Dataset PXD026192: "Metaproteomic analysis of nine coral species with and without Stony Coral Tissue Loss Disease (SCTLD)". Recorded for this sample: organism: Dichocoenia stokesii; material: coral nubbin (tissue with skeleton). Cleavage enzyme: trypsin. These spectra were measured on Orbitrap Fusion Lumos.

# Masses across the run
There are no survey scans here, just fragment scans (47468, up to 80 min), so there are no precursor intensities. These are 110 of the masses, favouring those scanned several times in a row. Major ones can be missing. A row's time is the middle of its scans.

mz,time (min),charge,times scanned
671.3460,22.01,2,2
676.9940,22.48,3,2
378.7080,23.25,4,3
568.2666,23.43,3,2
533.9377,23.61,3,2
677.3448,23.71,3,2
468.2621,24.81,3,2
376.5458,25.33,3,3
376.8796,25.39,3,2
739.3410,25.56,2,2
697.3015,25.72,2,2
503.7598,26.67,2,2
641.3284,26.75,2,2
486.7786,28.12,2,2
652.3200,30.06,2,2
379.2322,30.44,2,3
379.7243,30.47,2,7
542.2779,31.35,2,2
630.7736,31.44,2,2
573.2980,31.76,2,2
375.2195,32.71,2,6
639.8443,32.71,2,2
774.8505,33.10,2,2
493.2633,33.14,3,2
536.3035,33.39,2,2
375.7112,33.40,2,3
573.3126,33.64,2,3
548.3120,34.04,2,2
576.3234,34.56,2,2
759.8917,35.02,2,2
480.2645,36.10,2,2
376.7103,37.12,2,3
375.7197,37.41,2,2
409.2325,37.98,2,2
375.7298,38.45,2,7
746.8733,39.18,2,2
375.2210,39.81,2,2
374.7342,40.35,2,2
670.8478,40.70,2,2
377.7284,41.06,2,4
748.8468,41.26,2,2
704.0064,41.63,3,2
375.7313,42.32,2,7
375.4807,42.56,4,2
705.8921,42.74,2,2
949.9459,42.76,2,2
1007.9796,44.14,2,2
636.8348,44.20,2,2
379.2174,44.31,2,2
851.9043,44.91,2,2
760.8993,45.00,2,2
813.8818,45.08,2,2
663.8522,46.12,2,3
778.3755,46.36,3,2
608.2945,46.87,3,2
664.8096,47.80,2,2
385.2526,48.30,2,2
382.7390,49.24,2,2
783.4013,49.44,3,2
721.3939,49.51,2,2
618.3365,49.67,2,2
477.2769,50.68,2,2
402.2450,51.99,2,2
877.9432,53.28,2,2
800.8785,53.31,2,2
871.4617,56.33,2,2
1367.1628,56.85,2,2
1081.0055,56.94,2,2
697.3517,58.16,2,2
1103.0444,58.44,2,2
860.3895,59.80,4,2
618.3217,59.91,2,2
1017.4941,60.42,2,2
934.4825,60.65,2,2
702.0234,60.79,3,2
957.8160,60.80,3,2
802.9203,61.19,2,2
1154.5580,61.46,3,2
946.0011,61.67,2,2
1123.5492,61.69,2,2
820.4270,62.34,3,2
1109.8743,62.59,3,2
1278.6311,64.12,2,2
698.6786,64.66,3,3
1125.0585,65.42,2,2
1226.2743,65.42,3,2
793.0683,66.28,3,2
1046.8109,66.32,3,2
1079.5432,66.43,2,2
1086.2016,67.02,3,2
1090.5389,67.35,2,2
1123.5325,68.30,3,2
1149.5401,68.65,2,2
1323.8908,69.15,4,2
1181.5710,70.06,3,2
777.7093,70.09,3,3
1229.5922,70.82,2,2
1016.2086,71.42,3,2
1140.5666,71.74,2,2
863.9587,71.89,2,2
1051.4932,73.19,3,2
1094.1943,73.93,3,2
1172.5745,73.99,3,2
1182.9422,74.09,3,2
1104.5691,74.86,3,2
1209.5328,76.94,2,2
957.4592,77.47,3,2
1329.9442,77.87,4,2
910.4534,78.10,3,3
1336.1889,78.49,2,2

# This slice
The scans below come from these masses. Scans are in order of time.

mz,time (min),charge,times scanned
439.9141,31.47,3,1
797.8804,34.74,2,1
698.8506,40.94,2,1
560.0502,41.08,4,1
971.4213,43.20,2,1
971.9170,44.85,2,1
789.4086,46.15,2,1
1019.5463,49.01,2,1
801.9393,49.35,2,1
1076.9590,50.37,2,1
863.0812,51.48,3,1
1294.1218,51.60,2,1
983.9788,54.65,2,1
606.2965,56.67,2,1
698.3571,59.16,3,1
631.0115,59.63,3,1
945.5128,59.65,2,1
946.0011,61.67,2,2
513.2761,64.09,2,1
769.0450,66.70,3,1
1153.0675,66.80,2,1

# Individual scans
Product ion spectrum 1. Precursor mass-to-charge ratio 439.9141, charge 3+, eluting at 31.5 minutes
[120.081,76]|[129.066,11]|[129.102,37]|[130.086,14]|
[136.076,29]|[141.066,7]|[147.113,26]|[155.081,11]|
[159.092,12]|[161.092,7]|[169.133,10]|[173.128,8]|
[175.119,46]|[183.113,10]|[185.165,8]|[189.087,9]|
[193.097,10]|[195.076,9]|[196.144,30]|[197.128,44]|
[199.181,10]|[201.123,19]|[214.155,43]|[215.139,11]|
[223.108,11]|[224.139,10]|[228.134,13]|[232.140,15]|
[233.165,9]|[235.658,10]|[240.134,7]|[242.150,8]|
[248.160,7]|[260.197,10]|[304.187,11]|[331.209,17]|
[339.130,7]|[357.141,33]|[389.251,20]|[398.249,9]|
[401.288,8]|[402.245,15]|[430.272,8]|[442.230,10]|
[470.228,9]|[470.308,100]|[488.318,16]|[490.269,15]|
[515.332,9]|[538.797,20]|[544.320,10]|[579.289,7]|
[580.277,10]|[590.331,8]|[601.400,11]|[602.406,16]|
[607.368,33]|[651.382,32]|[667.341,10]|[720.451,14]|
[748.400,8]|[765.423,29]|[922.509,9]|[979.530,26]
Interpretation: QLPGSN(deam)IHPVVR (95%)
Ions assigned:
y1: 175.12
y4: 470.31
y4(2+): 235.66
y5: 607.37
y5(2+): 304.19
y6: 720.45
y8: 922.51
y9: 979.53
y9(2+): 490.27
y10(2+): 538.80
b2: 242.15
b2-H2O: 224.14
b6-H2O: 580.28
a2: 214.16
int PGSN(deam): 357.14
int PGSN(deam)I: 470.23

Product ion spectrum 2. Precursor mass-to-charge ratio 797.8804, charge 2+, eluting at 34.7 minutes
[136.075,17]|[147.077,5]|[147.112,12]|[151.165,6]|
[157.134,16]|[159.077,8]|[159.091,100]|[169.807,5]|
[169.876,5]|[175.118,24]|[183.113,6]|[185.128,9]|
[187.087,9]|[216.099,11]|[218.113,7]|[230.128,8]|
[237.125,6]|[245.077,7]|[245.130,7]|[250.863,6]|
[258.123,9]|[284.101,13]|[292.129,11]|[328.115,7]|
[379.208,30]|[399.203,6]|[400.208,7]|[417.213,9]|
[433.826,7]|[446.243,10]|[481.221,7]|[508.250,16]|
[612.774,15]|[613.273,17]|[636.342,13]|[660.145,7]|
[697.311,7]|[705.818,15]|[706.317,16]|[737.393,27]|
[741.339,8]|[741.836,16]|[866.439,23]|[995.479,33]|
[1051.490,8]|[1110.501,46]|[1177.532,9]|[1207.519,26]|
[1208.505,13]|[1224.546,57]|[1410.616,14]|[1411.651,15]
Interpretation: IAWNDEETKEGFR (99%)
Ions assigned:
y1: 175.12
y3: 379.21
y4: 508.25
y5: 636.34
y6: 737.39
y7: 866.44
y8: 995.48
y9: 1110.50
y10: 1224.55
y10(2+): 612.77
y11: 1410.62
y11(2+): 705.82
y12(2+): 741.34
b2: 185.13
y10-NH3: 1207.52
y11-NH3(2+): 697.31
a2: 157.13
int AW-CO: 230.13
int DE: 245.08
int AW: 258.12
W immonium: 159.09
y10(2+)+i: 613.27
y11(2+)+i: 706.32

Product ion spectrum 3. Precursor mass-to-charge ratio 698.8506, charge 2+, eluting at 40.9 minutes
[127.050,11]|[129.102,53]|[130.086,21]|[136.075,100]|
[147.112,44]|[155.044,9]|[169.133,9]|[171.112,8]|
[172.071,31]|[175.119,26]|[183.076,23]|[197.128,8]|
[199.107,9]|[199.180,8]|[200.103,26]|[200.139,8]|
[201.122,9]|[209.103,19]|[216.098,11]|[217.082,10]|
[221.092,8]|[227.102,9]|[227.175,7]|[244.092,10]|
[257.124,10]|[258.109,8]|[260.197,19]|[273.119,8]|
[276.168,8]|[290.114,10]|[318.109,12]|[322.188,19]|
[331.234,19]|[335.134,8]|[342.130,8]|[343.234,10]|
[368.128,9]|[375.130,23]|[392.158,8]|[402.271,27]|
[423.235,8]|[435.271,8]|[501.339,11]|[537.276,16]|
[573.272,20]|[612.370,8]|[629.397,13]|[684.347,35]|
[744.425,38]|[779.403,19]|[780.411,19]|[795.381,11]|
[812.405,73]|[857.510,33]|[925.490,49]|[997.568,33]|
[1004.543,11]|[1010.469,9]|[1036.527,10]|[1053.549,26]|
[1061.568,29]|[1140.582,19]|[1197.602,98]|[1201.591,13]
Interpretation: AQGSQIQFNFTR (99%)
Ions assigned:
y1: 175.12
y2: 276.17
y3: 423.24
y4: 537.28
y5: 684.35
y6: 812.41
y7: 925.49
y8: 1053.55
y9: 1140.58
y10: 1197.60
b2: 200.10
b3: 257.12
y6-NH3: 795.38
y8-NH3: 1036.53
b2-NH3: 183.08
int QGS: 273.12

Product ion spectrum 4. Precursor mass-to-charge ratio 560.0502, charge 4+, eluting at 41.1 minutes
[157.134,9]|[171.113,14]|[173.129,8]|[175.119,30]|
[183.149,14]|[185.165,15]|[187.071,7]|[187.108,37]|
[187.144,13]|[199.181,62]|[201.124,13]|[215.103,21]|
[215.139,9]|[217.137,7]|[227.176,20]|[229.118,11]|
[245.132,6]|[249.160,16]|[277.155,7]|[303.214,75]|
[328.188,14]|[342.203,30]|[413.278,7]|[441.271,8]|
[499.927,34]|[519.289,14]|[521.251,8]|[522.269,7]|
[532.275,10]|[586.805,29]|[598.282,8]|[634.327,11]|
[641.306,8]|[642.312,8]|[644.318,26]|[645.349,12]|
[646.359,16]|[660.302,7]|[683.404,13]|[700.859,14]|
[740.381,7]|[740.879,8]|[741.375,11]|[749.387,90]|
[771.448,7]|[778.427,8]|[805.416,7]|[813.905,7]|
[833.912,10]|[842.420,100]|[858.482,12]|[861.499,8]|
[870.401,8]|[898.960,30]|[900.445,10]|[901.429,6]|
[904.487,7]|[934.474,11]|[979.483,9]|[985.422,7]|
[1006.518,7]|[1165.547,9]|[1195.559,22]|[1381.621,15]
Interpretation: IIN(deam)VIGEPIDERGPVDTDKR (99%)
Ions assigned:
y1: 175.12
y2: 303.21
y4: 519.29
y6(3+): 245.13
y10(2+): 586.81
y11(2+): 644.32
y12(2+): 700.86
y13(2+): 749.39
y13(3+): 499.93
y14(2+): 813.91
y15(2+): 842.42
y16(2+): 898.96
b2: 227.18
b3: 342.20
b4: 441.27
y13-H2O(2+): 740.38
y13-NH3(2+): 740.88
y15-NH3(2+): 833.91
a2: 199.18
a4: 413.28
int IG: 171.11
int GE: 187.07
int N(deam)V-CO: 187.11
int IN(deam)-CO: 201.12
int N(deam)V: 215.10
int IN(deam): 229.12
int IN(deam)V: 328.19
y13-NH3(2+)+i: 741.38

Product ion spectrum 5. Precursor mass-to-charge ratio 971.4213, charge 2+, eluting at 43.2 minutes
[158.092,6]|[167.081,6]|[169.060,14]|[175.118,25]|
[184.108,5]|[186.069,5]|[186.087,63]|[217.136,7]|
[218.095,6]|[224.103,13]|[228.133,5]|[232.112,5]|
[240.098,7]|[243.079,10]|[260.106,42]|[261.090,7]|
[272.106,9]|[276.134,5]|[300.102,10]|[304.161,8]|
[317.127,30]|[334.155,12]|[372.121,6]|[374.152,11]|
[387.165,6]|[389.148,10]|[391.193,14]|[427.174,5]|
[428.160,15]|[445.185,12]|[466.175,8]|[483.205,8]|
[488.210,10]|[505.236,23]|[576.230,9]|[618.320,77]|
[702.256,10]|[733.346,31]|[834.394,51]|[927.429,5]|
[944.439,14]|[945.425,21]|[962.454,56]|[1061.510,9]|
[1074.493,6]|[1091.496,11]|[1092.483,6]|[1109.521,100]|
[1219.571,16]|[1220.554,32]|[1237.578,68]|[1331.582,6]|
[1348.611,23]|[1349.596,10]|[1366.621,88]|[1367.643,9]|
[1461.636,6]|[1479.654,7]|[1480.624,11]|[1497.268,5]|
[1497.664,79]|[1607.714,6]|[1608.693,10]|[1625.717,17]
Interpretation: ANMQMEQFQTDLNSER (99%)
Ions assigned:
y1: 175.12
y2: 304.16
y3: 391.19
y4: 505.24
y5: 618.32
y6: 733.35
y7: 834.39
y8: 962.45
y9: 1109.52
y10: 1237.58
y11: 1366.62
y12: 1497.66
y13: 1625.72
b2: 186.09
b3: 317.13
b4: 445.19
b5: 576.23
y4-NH3: 488.21
y8-H2O: 944.44
y8-NH3: 945.43
y9-NH3: 1092.48
y10-H2O: 1219.57
y10-NH3: 1220.55
y11-H2O: 1348.61
y11-NH3: 1349.60
y12-H2O: 1479.65
y12-NH3: 1480.62
y13-H2O: 1607.71
y13-NH3: 1608.69
b2-NH3: 169.06
b3-NH3: 300.10
b4-H2O: 427.17
b4-NH3: 428.16
a2: 158.09
int LN: 228.13
int MQ-CO: 232.11
int ME-H2O: 243.08
int MQ: 260.11
int ME: 261.09
int QF: 276.13
int QME: 389.15

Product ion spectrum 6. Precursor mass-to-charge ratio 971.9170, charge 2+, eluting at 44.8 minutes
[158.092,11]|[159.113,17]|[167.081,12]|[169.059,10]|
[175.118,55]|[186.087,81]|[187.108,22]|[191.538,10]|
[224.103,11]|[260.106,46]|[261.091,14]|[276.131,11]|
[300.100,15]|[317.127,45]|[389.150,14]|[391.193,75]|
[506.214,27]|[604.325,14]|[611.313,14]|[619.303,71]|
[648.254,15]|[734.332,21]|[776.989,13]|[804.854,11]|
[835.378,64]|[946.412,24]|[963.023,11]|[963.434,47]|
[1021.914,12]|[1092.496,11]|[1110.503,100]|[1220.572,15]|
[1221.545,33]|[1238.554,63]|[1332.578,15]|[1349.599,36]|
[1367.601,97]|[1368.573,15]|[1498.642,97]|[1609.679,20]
Compared with scan 5, this peptide measures about 0.99 Da heavier. The peaks in common include that scan's b2, b3, y1 and y3. Moved by the same mass: that scan's y5 to 619.30, y6 to 734.33, y7 to 835.38, y8 to 963.43, y9 to 1110.50.
Interpretation: ANMQMEQFQTDLN(deam)SER (99%)
Ions assigned:
y1: 175.12
y3: 391.19
y4: 506.21
y5: 619.30
y6: 734.33
y7: 835.38
y8: 963.43
y9: 1110.50
y10: 1238.55
y11: 1367.60
y12: 1498.64
b2: 186.09
b3: 317.13
y8-NH3: 946.41
y9-H2O: 1092.50
y10-NH3: 1221.55
y11-H2O: 1349.60
y13-NH3: 1609.68
y13-H2O(2+): 804.85
b2-NH3: 169.06
b3-NH3: 300.10
a2: 158.09
int MQ: 260.11
int ME: 261.09
int QF: 276.13
int QME: 389.15

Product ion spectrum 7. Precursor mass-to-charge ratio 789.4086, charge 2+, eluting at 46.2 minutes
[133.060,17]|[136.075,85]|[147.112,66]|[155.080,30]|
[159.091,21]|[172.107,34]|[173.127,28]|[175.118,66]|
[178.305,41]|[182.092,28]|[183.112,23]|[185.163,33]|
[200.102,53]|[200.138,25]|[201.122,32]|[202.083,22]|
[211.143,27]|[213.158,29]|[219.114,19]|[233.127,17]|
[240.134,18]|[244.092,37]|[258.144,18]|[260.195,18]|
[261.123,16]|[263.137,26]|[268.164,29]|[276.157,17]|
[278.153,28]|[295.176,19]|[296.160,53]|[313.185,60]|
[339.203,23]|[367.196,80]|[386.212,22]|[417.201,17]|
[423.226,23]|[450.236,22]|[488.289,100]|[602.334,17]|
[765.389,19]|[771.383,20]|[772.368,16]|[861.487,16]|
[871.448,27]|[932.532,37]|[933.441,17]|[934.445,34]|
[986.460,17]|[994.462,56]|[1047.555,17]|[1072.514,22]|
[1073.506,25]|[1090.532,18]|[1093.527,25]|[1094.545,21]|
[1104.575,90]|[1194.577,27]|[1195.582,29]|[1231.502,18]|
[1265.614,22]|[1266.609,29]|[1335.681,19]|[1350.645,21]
Interpretation: QALATVNDYNPLMK (90%)
Ions assigned:
y1: 147.11
y2: 278.15
y4: 488.29
y5: 602.33
y6: 765.39
y8: 994.46
y9: 1093.53
y10: 1194.58
y11: 1265.61
b2: 200.10
b3: 313.19
y2-NH3: 261.12
b2-H2O: 182.09
b3-H2O: 295.18
b3-NH3: 296.16
b4-NH3: 367.20
b10-H2O: 1072.51
a2: 172.11
int TV-CO: 173.13
int TV-H2O: 183.11
int TV: 201.12
int PL: 211.14
Y immonium: 136.08
y10+i: 1195.58
y11+i: 1266.61

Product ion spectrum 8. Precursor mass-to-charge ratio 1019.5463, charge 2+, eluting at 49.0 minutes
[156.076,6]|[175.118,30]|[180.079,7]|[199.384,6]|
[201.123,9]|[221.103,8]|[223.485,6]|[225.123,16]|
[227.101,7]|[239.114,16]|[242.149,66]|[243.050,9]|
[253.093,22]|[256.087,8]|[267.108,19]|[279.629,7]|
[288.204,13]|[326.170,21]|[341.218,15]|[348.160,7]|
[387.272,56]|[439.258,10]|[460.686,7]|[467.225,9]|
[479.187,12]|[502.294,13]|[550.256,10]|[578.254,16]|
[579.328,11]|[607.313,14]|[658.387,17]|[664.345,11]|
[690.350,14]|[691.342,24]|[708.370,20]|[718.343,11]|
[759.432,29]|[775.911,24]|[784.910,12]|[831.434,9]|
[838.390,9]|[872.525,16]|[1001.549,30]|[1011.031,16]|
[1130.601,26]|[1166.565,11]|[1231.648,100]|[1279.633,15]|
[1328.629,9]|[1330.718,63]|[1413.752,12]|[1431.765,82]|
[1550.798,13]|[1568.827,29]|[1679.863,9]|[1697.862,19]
Interpretation: unknown

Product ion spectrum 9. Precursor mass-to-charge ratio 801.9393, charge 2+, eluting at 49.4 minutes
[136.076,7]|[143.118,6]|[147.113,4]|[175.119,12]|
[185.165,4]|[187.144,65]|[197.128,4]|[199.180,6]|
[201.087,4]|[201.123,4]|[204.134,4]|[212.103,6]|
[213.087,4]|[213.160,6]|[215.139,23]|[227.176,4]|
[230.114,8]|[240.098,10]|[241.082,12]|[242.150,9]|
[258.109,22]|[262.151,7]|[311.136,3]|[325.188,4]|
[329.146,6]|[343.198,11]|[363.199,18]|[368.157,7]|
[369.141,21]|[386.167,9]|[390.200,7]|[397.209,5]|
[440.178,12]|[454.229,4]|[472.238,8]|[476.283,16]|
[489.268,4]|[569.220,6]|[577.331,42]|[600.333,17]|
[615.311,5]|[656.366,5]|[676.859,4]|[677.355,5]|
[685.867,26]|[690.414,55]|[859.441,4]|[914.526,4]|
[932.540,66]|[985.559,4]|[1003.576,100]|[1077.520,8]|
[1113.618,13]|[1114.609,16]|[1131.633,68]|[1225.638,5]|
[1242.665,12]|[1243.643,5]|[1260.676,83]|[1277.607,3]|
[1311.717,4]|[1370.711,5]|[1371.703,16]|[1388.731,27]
Interpretation: no reliable match

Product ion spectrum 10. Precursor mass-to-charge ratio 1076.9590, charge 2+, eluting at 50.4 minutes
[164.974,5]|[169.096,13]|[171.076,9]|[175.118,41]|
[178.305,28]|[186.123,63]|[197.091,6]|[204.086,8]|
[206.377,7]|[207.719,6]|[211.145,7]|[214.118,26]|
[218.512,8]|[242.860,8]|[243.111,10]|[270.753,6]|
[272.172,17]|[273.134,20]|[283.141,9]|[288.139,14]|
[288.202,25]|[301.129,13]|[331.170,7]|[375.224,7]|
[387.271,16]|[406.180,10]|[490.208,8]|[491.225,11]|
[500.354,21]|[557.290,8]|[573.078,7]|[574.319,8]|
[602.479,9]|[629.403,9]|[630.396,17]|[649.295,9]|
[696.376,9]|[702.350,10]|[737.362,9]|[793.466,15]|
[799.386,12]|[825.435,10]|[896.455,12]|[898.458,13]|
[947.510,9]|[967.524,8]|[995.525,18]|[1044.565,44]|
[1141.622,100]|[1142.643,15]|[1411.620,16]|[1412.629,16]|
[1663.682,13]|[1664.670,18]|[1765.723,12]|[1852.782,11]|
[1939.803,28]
Interpretation: NVSSTCGYDSDECYELVLR (99%)
Ions assigned:
y1: 175.12
y2: 288.20
y3: 387.27
y4: 500.35
y5: 629.40
y14: 1664.67
y15: 1765.72
y16: 1852.78
y17: 1939.80
b2: 214.12
b2-NH3: 197.09
b3-H2O: 283.14
a2: 186.12

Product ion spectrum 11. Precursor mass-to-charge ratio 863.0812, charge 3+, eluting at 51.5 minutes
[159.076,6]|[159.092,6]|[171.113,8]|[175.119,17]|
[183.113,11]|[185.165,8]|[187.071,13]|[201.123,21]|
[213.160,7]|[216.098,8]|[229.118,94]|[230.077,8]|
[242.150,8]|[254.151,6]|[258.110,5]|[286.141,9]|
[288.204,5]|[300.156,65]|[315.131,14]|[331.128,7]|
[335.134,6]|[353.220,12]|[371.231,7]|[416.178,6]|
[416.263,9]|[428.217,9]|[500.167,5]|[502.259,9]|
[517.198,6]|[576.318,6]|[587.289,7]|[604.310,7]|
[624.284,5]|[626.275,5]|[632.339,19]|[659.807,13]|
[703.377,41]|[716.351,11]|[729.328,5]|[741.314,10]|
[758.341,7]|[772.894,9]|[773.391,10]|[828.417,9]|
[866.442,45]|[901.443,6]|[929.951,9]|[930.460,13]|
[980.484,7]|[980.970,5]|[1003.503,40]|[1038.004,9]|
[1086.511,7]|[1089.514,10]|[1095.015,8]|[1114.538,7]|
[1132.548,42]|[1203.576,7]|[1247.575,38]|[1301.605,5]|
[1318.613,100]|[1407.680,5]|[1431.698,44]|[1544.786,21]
Interpretation: unidentified

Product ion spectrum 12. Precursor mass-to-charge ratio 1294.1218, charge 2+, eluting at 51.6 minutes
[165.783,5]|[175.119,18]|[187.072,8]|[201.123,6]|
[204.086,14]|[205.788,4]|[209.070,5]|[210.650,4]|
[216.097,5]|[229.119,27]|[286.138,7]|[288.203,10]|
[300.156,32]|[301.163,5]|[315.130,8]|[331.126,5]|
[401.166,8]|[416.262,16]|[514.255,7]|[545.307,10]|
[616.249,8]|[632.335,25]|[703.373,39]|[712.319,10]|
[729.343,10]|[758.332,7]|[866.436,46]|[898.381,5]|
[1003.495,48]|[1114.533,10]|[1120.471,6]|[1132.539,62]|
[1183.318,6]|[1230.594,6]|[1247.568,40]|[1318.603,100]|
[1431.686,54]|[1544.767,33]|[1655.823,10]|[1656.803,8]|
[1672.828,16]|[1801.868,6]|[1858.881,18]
Interpretation: none found

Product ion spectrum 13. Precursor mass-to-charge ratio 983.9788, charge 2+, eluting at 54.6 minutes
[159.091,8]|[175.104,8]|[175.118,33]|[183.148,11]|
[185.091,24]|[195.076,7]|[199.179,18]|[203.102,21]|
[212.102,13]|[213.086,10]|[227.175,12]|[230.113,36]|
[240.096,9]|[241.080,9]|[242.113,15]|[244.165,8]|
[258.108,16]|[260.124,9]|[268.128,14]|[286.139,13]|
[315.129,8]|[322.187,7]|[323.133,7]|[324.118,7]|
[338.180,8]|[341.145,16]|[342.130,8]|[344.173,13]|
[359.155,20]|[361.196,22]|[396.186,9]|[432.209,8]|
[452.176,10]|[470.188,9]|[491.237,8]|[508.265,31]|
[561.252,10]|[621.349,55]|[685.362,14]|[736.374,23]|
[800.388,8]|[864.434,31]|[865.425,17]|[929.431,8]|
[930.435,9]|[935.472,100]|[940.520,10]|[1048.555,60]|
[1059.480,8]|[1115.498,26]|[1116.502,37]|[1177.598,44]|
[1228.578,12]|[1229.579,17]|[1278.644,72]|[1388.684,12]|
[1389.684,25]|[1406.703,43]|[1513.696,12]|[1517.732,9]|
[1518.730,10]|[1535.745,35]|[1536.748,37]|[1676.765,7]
Interpretation: TTTQQ(deam)QTEIAQDIFWR (99%)
Ions assigned:
y1: 175.12
y2: 361.20
y3: 508.27
y4: 621.35
y5: 736.37
y6: 864.43
y7: 935.47
y8: 1048.56
y9: 1177.60
y10: 1278.64
y11: 1406.70
y12: 1535.75
b2: 203.10
b4: 432.21
b5: 561.25
y2-NH3: 344.17
y3-NH3: 491.24
y11-H2O: 1388.68
y11-NH3: 1389.68
y12-H2O: 1517.73
y12-NH3: 1518.73
b2-H2O: 185.09
b3-H2O: 286.14
int TQ-H2O: 212.10
int TQ: 230.11
int QQ(deam): 258.11
int AQD: 315.13
int TQQ(deam)-H2O: 341.15
int TQQ(deam): 359.16
W immonium: 159.09
y12+i: 1536.75

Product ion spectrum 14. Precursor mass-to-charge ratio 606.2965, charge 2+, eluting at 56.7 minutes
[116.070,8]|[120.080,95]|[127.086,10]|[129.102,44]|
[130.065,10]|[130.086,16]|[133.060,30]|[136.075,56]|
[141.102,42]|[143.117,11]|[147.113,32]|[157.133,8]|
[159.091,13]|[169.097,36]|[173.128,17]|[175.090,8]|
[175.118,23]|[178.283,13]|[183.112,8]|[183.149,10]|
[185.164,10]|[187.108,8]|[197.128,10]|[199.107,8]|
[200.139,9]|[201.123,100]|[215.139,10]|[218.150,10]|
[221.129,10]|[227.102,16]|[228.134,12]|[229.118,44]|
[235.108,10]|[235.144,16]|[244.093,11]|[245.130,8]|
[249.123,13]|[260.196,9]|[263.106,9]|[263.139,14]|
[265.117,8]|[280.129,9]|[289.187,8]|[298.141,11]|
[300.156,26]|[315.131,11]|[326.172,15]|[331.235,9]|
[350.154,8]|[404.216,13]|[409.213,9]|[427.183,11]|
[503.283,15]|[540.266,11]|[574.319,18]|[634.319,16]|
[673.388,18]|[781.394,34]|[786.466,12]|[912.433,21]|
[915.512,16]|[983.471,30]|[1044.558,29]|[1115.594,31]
Interpretation: DIAMFMVDAAK (99%)
Ions assigned:
y1: 147.11
y2: 218.15
y3: 289.19
y4: 404.22
y5: 503.28
y6: 634.32
y7: 781.39
y8: 912.43
y9: 983.47
b2: 229.12
b3: 300.16
y1-H2O: 129.10
y1-NH3: 130.09
y2-H2O: 200.14
y10-NH3(2+): 540.27
a2: 201.12
int AMF: 350.15
F immonium: 120.08

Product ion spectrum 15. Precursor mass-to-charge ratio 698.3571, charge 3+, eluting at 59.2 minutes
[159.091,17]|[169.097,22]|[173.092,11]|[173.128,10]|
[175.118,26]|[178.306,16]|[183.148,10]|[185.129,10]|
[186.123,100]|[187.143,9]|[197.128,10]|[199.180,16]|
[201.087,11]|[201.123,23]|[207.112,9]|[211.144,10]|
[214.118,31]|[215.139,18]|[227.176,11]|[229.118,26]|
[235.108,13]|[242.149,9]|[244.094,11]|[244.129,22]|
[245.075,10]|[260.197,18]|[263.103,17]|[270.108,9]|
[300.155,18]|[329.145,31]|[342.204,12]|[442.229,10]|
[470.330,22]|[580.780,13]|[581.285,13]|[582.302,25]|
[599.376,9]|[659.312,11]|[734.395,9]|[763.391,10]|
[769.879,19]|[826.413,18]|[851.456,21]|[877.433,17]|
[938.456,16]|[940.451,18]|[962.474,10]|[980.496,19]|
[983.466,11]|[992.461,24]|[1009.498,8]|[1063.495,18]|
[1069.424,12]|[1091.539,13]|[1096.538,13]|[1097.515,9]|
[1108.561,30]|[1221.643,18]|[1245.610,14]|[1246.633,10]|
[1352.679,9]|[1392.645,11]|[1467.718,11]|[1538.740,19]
Interpretation: NVDLLADMIQEHDEPILK (99%)
Ions assigned:
y2: 260.20
y3(2+): 187.14
y4: 470.33
y5: 599.38
y7: 851.46
y8: 980.50
y9: 1108.56
y10: 1221.64
y11: 1352.68
y12: 1467.72
y13: 1538.74
y13(2+): 769.88
y14(2+): 826.41
b2: 214.12
b3: 329.15
b4: 442.23
y9-NH3: 1091.54
b10-NH3: 1096.54
a2: 186.12
int LAD: 300.16
int DLL: 342.20

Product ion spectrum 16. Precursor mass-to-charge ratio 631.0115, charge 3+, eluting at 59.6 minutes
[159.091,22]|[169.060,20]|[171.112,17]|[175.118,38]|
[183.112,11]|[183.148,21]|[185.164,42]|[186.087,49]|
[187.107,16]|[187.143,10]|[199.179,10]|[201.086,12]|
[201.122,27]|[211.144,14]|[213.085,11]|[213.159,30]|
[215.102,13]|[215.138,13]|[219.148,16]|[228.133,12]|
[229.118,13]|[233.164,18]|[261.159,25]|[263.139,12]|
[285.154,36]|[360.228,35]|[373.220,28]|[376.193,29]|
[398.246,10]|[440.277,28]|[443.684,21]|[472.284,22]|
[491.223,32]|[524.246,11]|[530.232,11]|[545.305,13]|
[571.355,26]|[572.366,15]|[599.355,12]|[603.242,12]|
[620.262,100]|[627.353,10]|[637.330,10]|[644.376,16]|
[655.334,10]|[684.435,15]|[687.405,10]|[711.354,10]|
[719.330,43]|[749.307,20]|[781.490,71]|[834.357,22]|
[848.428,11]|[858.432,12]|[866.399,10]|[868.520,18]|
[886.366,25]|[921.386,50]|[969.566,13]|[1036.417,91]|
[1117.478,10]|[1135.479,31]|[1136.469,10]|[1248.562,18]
Interpretation: GLIGMSFTNTSPLVVPTR via the M+1 peak (98%)
Ions assigned:
y1: 175.12
y3: 373.22
y4: 472.28
y5: 571.36
y6: 684.44
y7: 781.49
y8: 868.52
y9: 969.57
b2: 171.11
y4-NH3(2+): 228.13

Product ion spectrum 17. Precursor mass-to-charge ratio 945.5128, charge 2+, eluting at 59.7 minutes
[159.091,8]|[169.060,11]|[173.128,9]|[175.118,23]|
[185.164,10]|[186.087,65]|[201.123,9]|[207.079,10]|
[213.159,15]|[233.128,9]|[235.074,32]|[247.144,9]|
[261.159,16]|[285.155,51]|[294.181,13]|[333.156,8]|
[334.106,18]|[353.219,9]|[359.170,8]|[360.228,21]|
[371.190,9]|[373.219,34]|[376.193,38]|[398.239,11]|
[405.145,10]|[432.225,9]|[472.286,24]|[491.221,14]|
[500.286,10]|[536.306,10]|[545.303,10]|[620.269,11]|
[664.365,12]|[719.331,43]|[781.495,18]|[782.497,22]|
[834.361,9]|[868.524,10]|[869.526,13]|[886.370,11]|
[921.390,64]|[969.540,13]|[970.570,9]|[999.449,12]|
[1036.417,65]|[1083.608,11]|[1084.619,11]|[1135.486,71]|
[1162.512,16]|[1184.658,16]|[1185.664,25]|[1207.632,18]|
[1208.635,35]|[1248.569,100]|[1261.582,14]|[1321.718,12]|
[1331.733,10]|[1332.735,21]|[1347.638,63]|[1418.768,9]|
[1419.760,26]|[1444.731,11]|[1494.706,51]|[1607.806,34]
Interpretation: GLIGMSFTNTSPLVVPTR (90%)
Ions assigned:
y1: 175.12
y3: 373.22
y4: 472.29
y7: 781.50
y8: 868.52
y10: 1083.61
y11: 1184.66
y12: 1331.73
y13: 1418.77
y10+i: 1084.62

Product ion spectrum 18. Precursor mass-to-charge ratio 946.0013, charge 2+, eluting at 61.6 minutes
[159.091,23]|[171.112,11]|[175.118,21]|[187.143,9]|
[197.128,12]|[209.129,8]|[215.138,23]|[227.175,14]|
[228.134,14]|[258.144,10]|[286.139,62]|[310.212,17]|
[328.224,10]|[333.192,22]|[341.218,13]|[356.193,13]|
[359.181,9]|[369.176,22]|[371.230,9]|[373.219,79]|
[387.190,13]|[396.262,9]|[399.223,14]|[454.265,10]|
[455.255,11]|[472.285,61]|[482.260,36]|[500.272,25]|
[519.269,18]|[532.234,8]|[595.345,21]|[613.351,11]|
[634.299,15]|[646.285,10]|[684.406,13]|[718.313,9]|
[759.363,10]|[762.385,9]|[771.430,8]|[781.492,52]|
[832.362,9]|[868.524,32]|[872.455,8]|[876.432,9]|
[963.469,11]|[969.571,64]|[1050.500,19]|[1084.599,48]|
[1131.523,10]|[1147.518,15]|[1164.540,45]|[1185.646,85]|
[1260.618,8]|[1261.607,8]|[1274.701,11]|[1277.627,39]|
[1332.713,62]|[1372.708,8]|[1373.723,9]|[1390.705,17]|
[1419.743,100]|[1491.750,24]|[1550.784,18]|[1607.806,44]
Against scan 17, this peptide measures about 0.98 Da heavier. The peaks in common include scan 17's y1, y3, y4, y7 and y8. Shifted by that mass: that scan's y10 to 1084.60, y11 to 1185.65, y12 to 1332.71.
Interpretation: GLIGMSFTN(deam)TSPLVVPTR (99%)
Ions assigned:
y1: 175.12
y3: 373.22
y4: 472.29
y7: 781.49
y8: 868.52
y9: 969.57
y10: 1084.60
y11: 1185.65
y12: 1332.71
y14: 1550.78
y15: 1607.81
b2: 171.11
b4: 341.22
y3-NH3: 356.19
int VP: 197.13
int LI: 227.18
int PLV: 310.21
Probably co-isolated: GDILTLLNSSNKDWWK/2 at m/z 945.49, with b3 286.14, y2 333.19, b4 399.22, b5 500.27, y3 519.27, b6 613.35, y4 634.30, y6 876.43, y7 963.47, y8 1050.50, y9 1164.54, y10 1277.63, y11 1390.71, y12 1491.75

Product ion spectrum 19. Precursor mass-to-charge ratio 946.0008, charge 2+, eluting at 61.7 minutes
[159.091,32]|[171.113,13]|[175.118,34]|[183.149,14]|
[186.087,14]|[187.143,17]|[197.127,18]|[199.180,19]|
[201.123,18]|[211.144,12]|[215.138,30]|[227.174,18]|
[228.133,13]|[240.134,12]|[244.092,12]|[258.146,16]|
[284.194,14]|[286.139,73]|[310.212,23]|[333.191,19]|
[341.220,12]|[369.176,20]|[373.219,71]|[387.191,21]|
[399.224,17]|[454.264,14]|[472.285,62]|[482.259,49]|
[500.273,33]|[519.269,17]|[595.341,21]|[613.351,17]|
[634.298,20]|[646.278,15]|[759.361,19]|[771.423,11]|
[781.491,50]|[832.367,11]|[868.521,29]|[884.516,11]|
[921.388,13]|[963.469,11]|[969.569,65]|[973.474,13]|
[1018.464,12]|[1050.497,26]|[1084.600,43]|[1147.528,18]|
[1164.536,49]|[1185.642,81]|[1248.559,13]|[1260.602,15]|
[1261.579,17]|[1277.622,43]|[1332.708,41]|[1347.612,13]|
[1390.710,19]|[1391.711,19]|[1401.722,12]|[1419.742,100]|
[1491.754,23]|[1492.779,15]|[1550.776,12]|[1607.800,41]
Same precursor as scan 18 and at about the same time. The peaks in common include that scan's y7, y8, y9, y10, y11, y12, y14 and y15.
Interpretation: GLIGMSFTN(deam)TSPLVVPTR (99%)
Ions assigned:
y1: 175.12
y3: 373.22
y4: 472.29
y7: 781.49
y8: 868.52
y9: 969.57
y10: 1084.60
y11: 1185.64
y12: 1332.71
y14: 1550.78
y15: 1607.80
b2: 171.11
b3: 284.19
b4: 341.22
int PL-CO: 183.15
int VP: 197.13
int LI-CO: 199.18
int PL: 211.14
int LI: 227.17
int TSP: 286.14
int PLV: 310.21
int TSPL: 399.22

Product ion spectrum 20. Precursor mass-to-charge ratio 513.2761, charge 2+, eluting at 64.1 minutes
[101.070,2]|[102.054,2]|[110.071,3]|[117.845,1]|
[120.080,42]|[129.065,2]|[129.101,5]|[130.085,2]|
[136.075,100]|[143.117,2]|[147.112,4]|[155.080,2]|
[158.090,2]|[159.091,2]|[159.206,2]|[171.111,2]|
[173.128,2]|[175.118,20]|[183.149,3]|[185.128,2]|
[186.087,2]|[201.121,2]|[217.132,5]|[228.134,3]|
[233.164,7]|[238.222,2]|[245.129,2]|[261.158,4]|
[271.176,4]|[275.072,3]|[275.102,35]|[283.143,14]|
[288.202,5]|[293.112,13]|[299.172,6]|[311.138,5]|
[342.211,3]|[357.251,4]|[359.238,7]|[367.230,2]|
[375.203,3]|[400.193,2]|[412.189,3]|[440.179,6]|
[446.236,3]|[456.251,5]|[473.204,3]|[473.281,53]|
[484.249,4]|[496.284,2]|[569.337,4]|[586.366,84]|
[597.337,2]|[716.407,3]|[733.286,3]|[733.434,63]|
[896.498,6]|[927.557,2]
Interpretation: (ac)-SYFLNAIR (99%)
Ions assigned:
y1: 175.12
y2: 288.20
y3: 359.24
y4: 473.28
y5: 586.37
y6: 733.43
y7: 896.50
b2: 293.11
b3: 440.18
y1-NH3: 158.09
y2-NH3: 271.18
y3-NH3: 342.21
y4-NH3: 456.25
y5-NH3: 569.34
y6-NH3: 716.41
b2-H2O: 275.10
a1: 102.05
a3: 412.19
int AI: 185.13
int NA: 186.09
int LN: 228.13
int FL-CO: 233.16
int FL: 261.16
int YF-CO: 283.14
int LNA: 299.17
int YF: 311.14
int FLN: 375.20
int FLNA: 446.24
F immonium: 120.08
Y immonium: 136.08

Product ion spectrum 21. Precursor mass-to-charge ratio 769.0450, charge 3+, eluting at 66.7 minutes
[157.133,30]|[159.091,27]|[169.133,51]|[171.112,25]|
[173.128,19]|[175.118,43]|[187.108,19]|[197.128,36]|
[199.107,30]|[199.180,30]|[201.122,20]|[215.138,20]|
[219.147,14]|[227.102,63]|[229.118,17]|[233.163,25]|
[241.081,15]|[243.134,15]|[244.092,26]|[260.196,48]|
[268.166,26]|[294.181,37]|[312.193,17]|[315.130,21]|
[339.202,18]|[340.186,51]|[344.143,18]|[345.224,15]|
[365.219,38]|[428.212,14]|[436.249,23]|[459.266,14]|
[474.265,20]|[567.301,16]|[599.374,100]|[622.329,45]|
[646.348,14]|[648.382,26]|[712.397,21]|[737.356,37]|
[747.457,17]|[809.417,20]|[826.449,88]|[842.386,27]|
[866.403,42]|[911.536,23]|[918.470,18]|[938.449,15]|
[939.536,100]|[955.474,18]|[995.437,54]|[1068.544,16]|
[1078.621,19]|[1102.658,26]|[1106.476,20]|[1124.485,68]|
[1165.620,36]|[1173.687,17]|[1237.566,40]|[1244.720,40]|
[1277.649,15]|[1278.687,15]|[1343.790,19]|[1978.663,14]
Interpretation: AINEALN(deam)DLLIEEEDYNGLR (90%)
Ions assigned:
y1: 175.12
y3: 345.22
y4: 459.27
y5: 622.33
y6: 737.36
y7: 866.40
y8: 995.44
y9: 1124.49
y10: 1237.57
b4: 428.21
b8: 842.39
b9: 955.47
b10: 1068.54
y9-H2O: 1106.48
b9-NH3: 938.45
a2: 157.13
int NEA: 315.13
int LN(deam)D: 344.14

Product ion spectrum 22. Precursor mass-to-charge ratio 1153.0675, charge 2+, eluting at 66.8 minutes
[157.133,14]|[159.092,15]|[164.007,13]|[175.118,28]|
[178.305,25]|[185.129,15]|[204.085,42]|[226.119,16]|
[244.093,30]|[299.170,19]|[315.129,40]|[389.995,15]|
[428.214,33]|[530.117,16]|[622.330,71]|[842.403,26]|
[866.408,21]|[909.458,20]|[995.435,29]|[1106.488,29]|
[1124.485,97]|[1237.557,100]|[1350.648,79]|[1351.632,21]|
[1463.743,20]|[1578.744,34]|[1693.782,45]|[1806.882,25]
Same neutral mass as scan 21, at another charge and at about the same time. Recurring here: that scan's b4, b8, y1, y5, y7, y8, y9 and y10.
Interpretation: AINEALN(deam)DLLIEEEDYNGLR (99%)
Ions assigned:
y1: 175.12
y5: 622.33
y7: 866.41
y8: 995.44
y9: 1124.49
y10: 1237.56
y11: 1350.65
y12: 1463.74
y13: 1578.74
y14: 1693.78
y15: 1806.88
b2: 185.13
b3: 299.17
b4: 428.21
b8: 842.40
y9-H2O: 1106.49
a2: 157.13
int NE: 244.09
int NEA: 315.13

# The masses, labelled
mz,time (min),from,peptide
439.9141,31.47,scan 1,QLPGSN(deam)IHPVVR
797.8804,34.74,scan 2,IAWNDEETKEGFR
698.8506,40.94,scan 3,AQGSQIQFNFTR
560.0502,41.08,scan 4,IIN(deam)VIGEPIDERGPVDTDKR
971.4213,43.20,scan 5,ANMQMEQFQTDLNSER
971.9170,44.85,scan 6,ANMQMEQFQTDLN(deam)SER
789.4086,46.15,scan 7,QALATVNDYNPLMK
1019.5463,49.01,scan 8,unknown
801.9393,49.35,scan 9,unknown
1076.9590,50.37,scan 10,NVSSTCGYDSDECYELVLR
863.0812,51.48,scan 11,unknown
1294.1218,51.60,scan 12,unknown
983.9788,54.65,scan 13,TTTQQ(deam)QTEIAQDIFWR
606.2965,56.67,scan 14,DIAMFMVDAAK
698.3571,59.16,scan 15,NVDLLADMIQEHDEPILK
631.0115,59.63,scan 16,GLIGMSFTNTSPLVVPTR via the M+1 peak
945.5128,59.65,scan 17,GLIGMSFTNTSPLVVPTR
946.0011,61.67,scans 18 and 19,GLIGMSFTN(deam)TSPLVVPTR
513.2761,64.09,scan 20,(ac)-SYFLNAIR
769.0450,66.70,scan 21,AINEALN(deam)DLLIEEEDYNGLR
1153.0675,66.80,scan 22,AINEALN(deam)DLLIEEEDYNGLR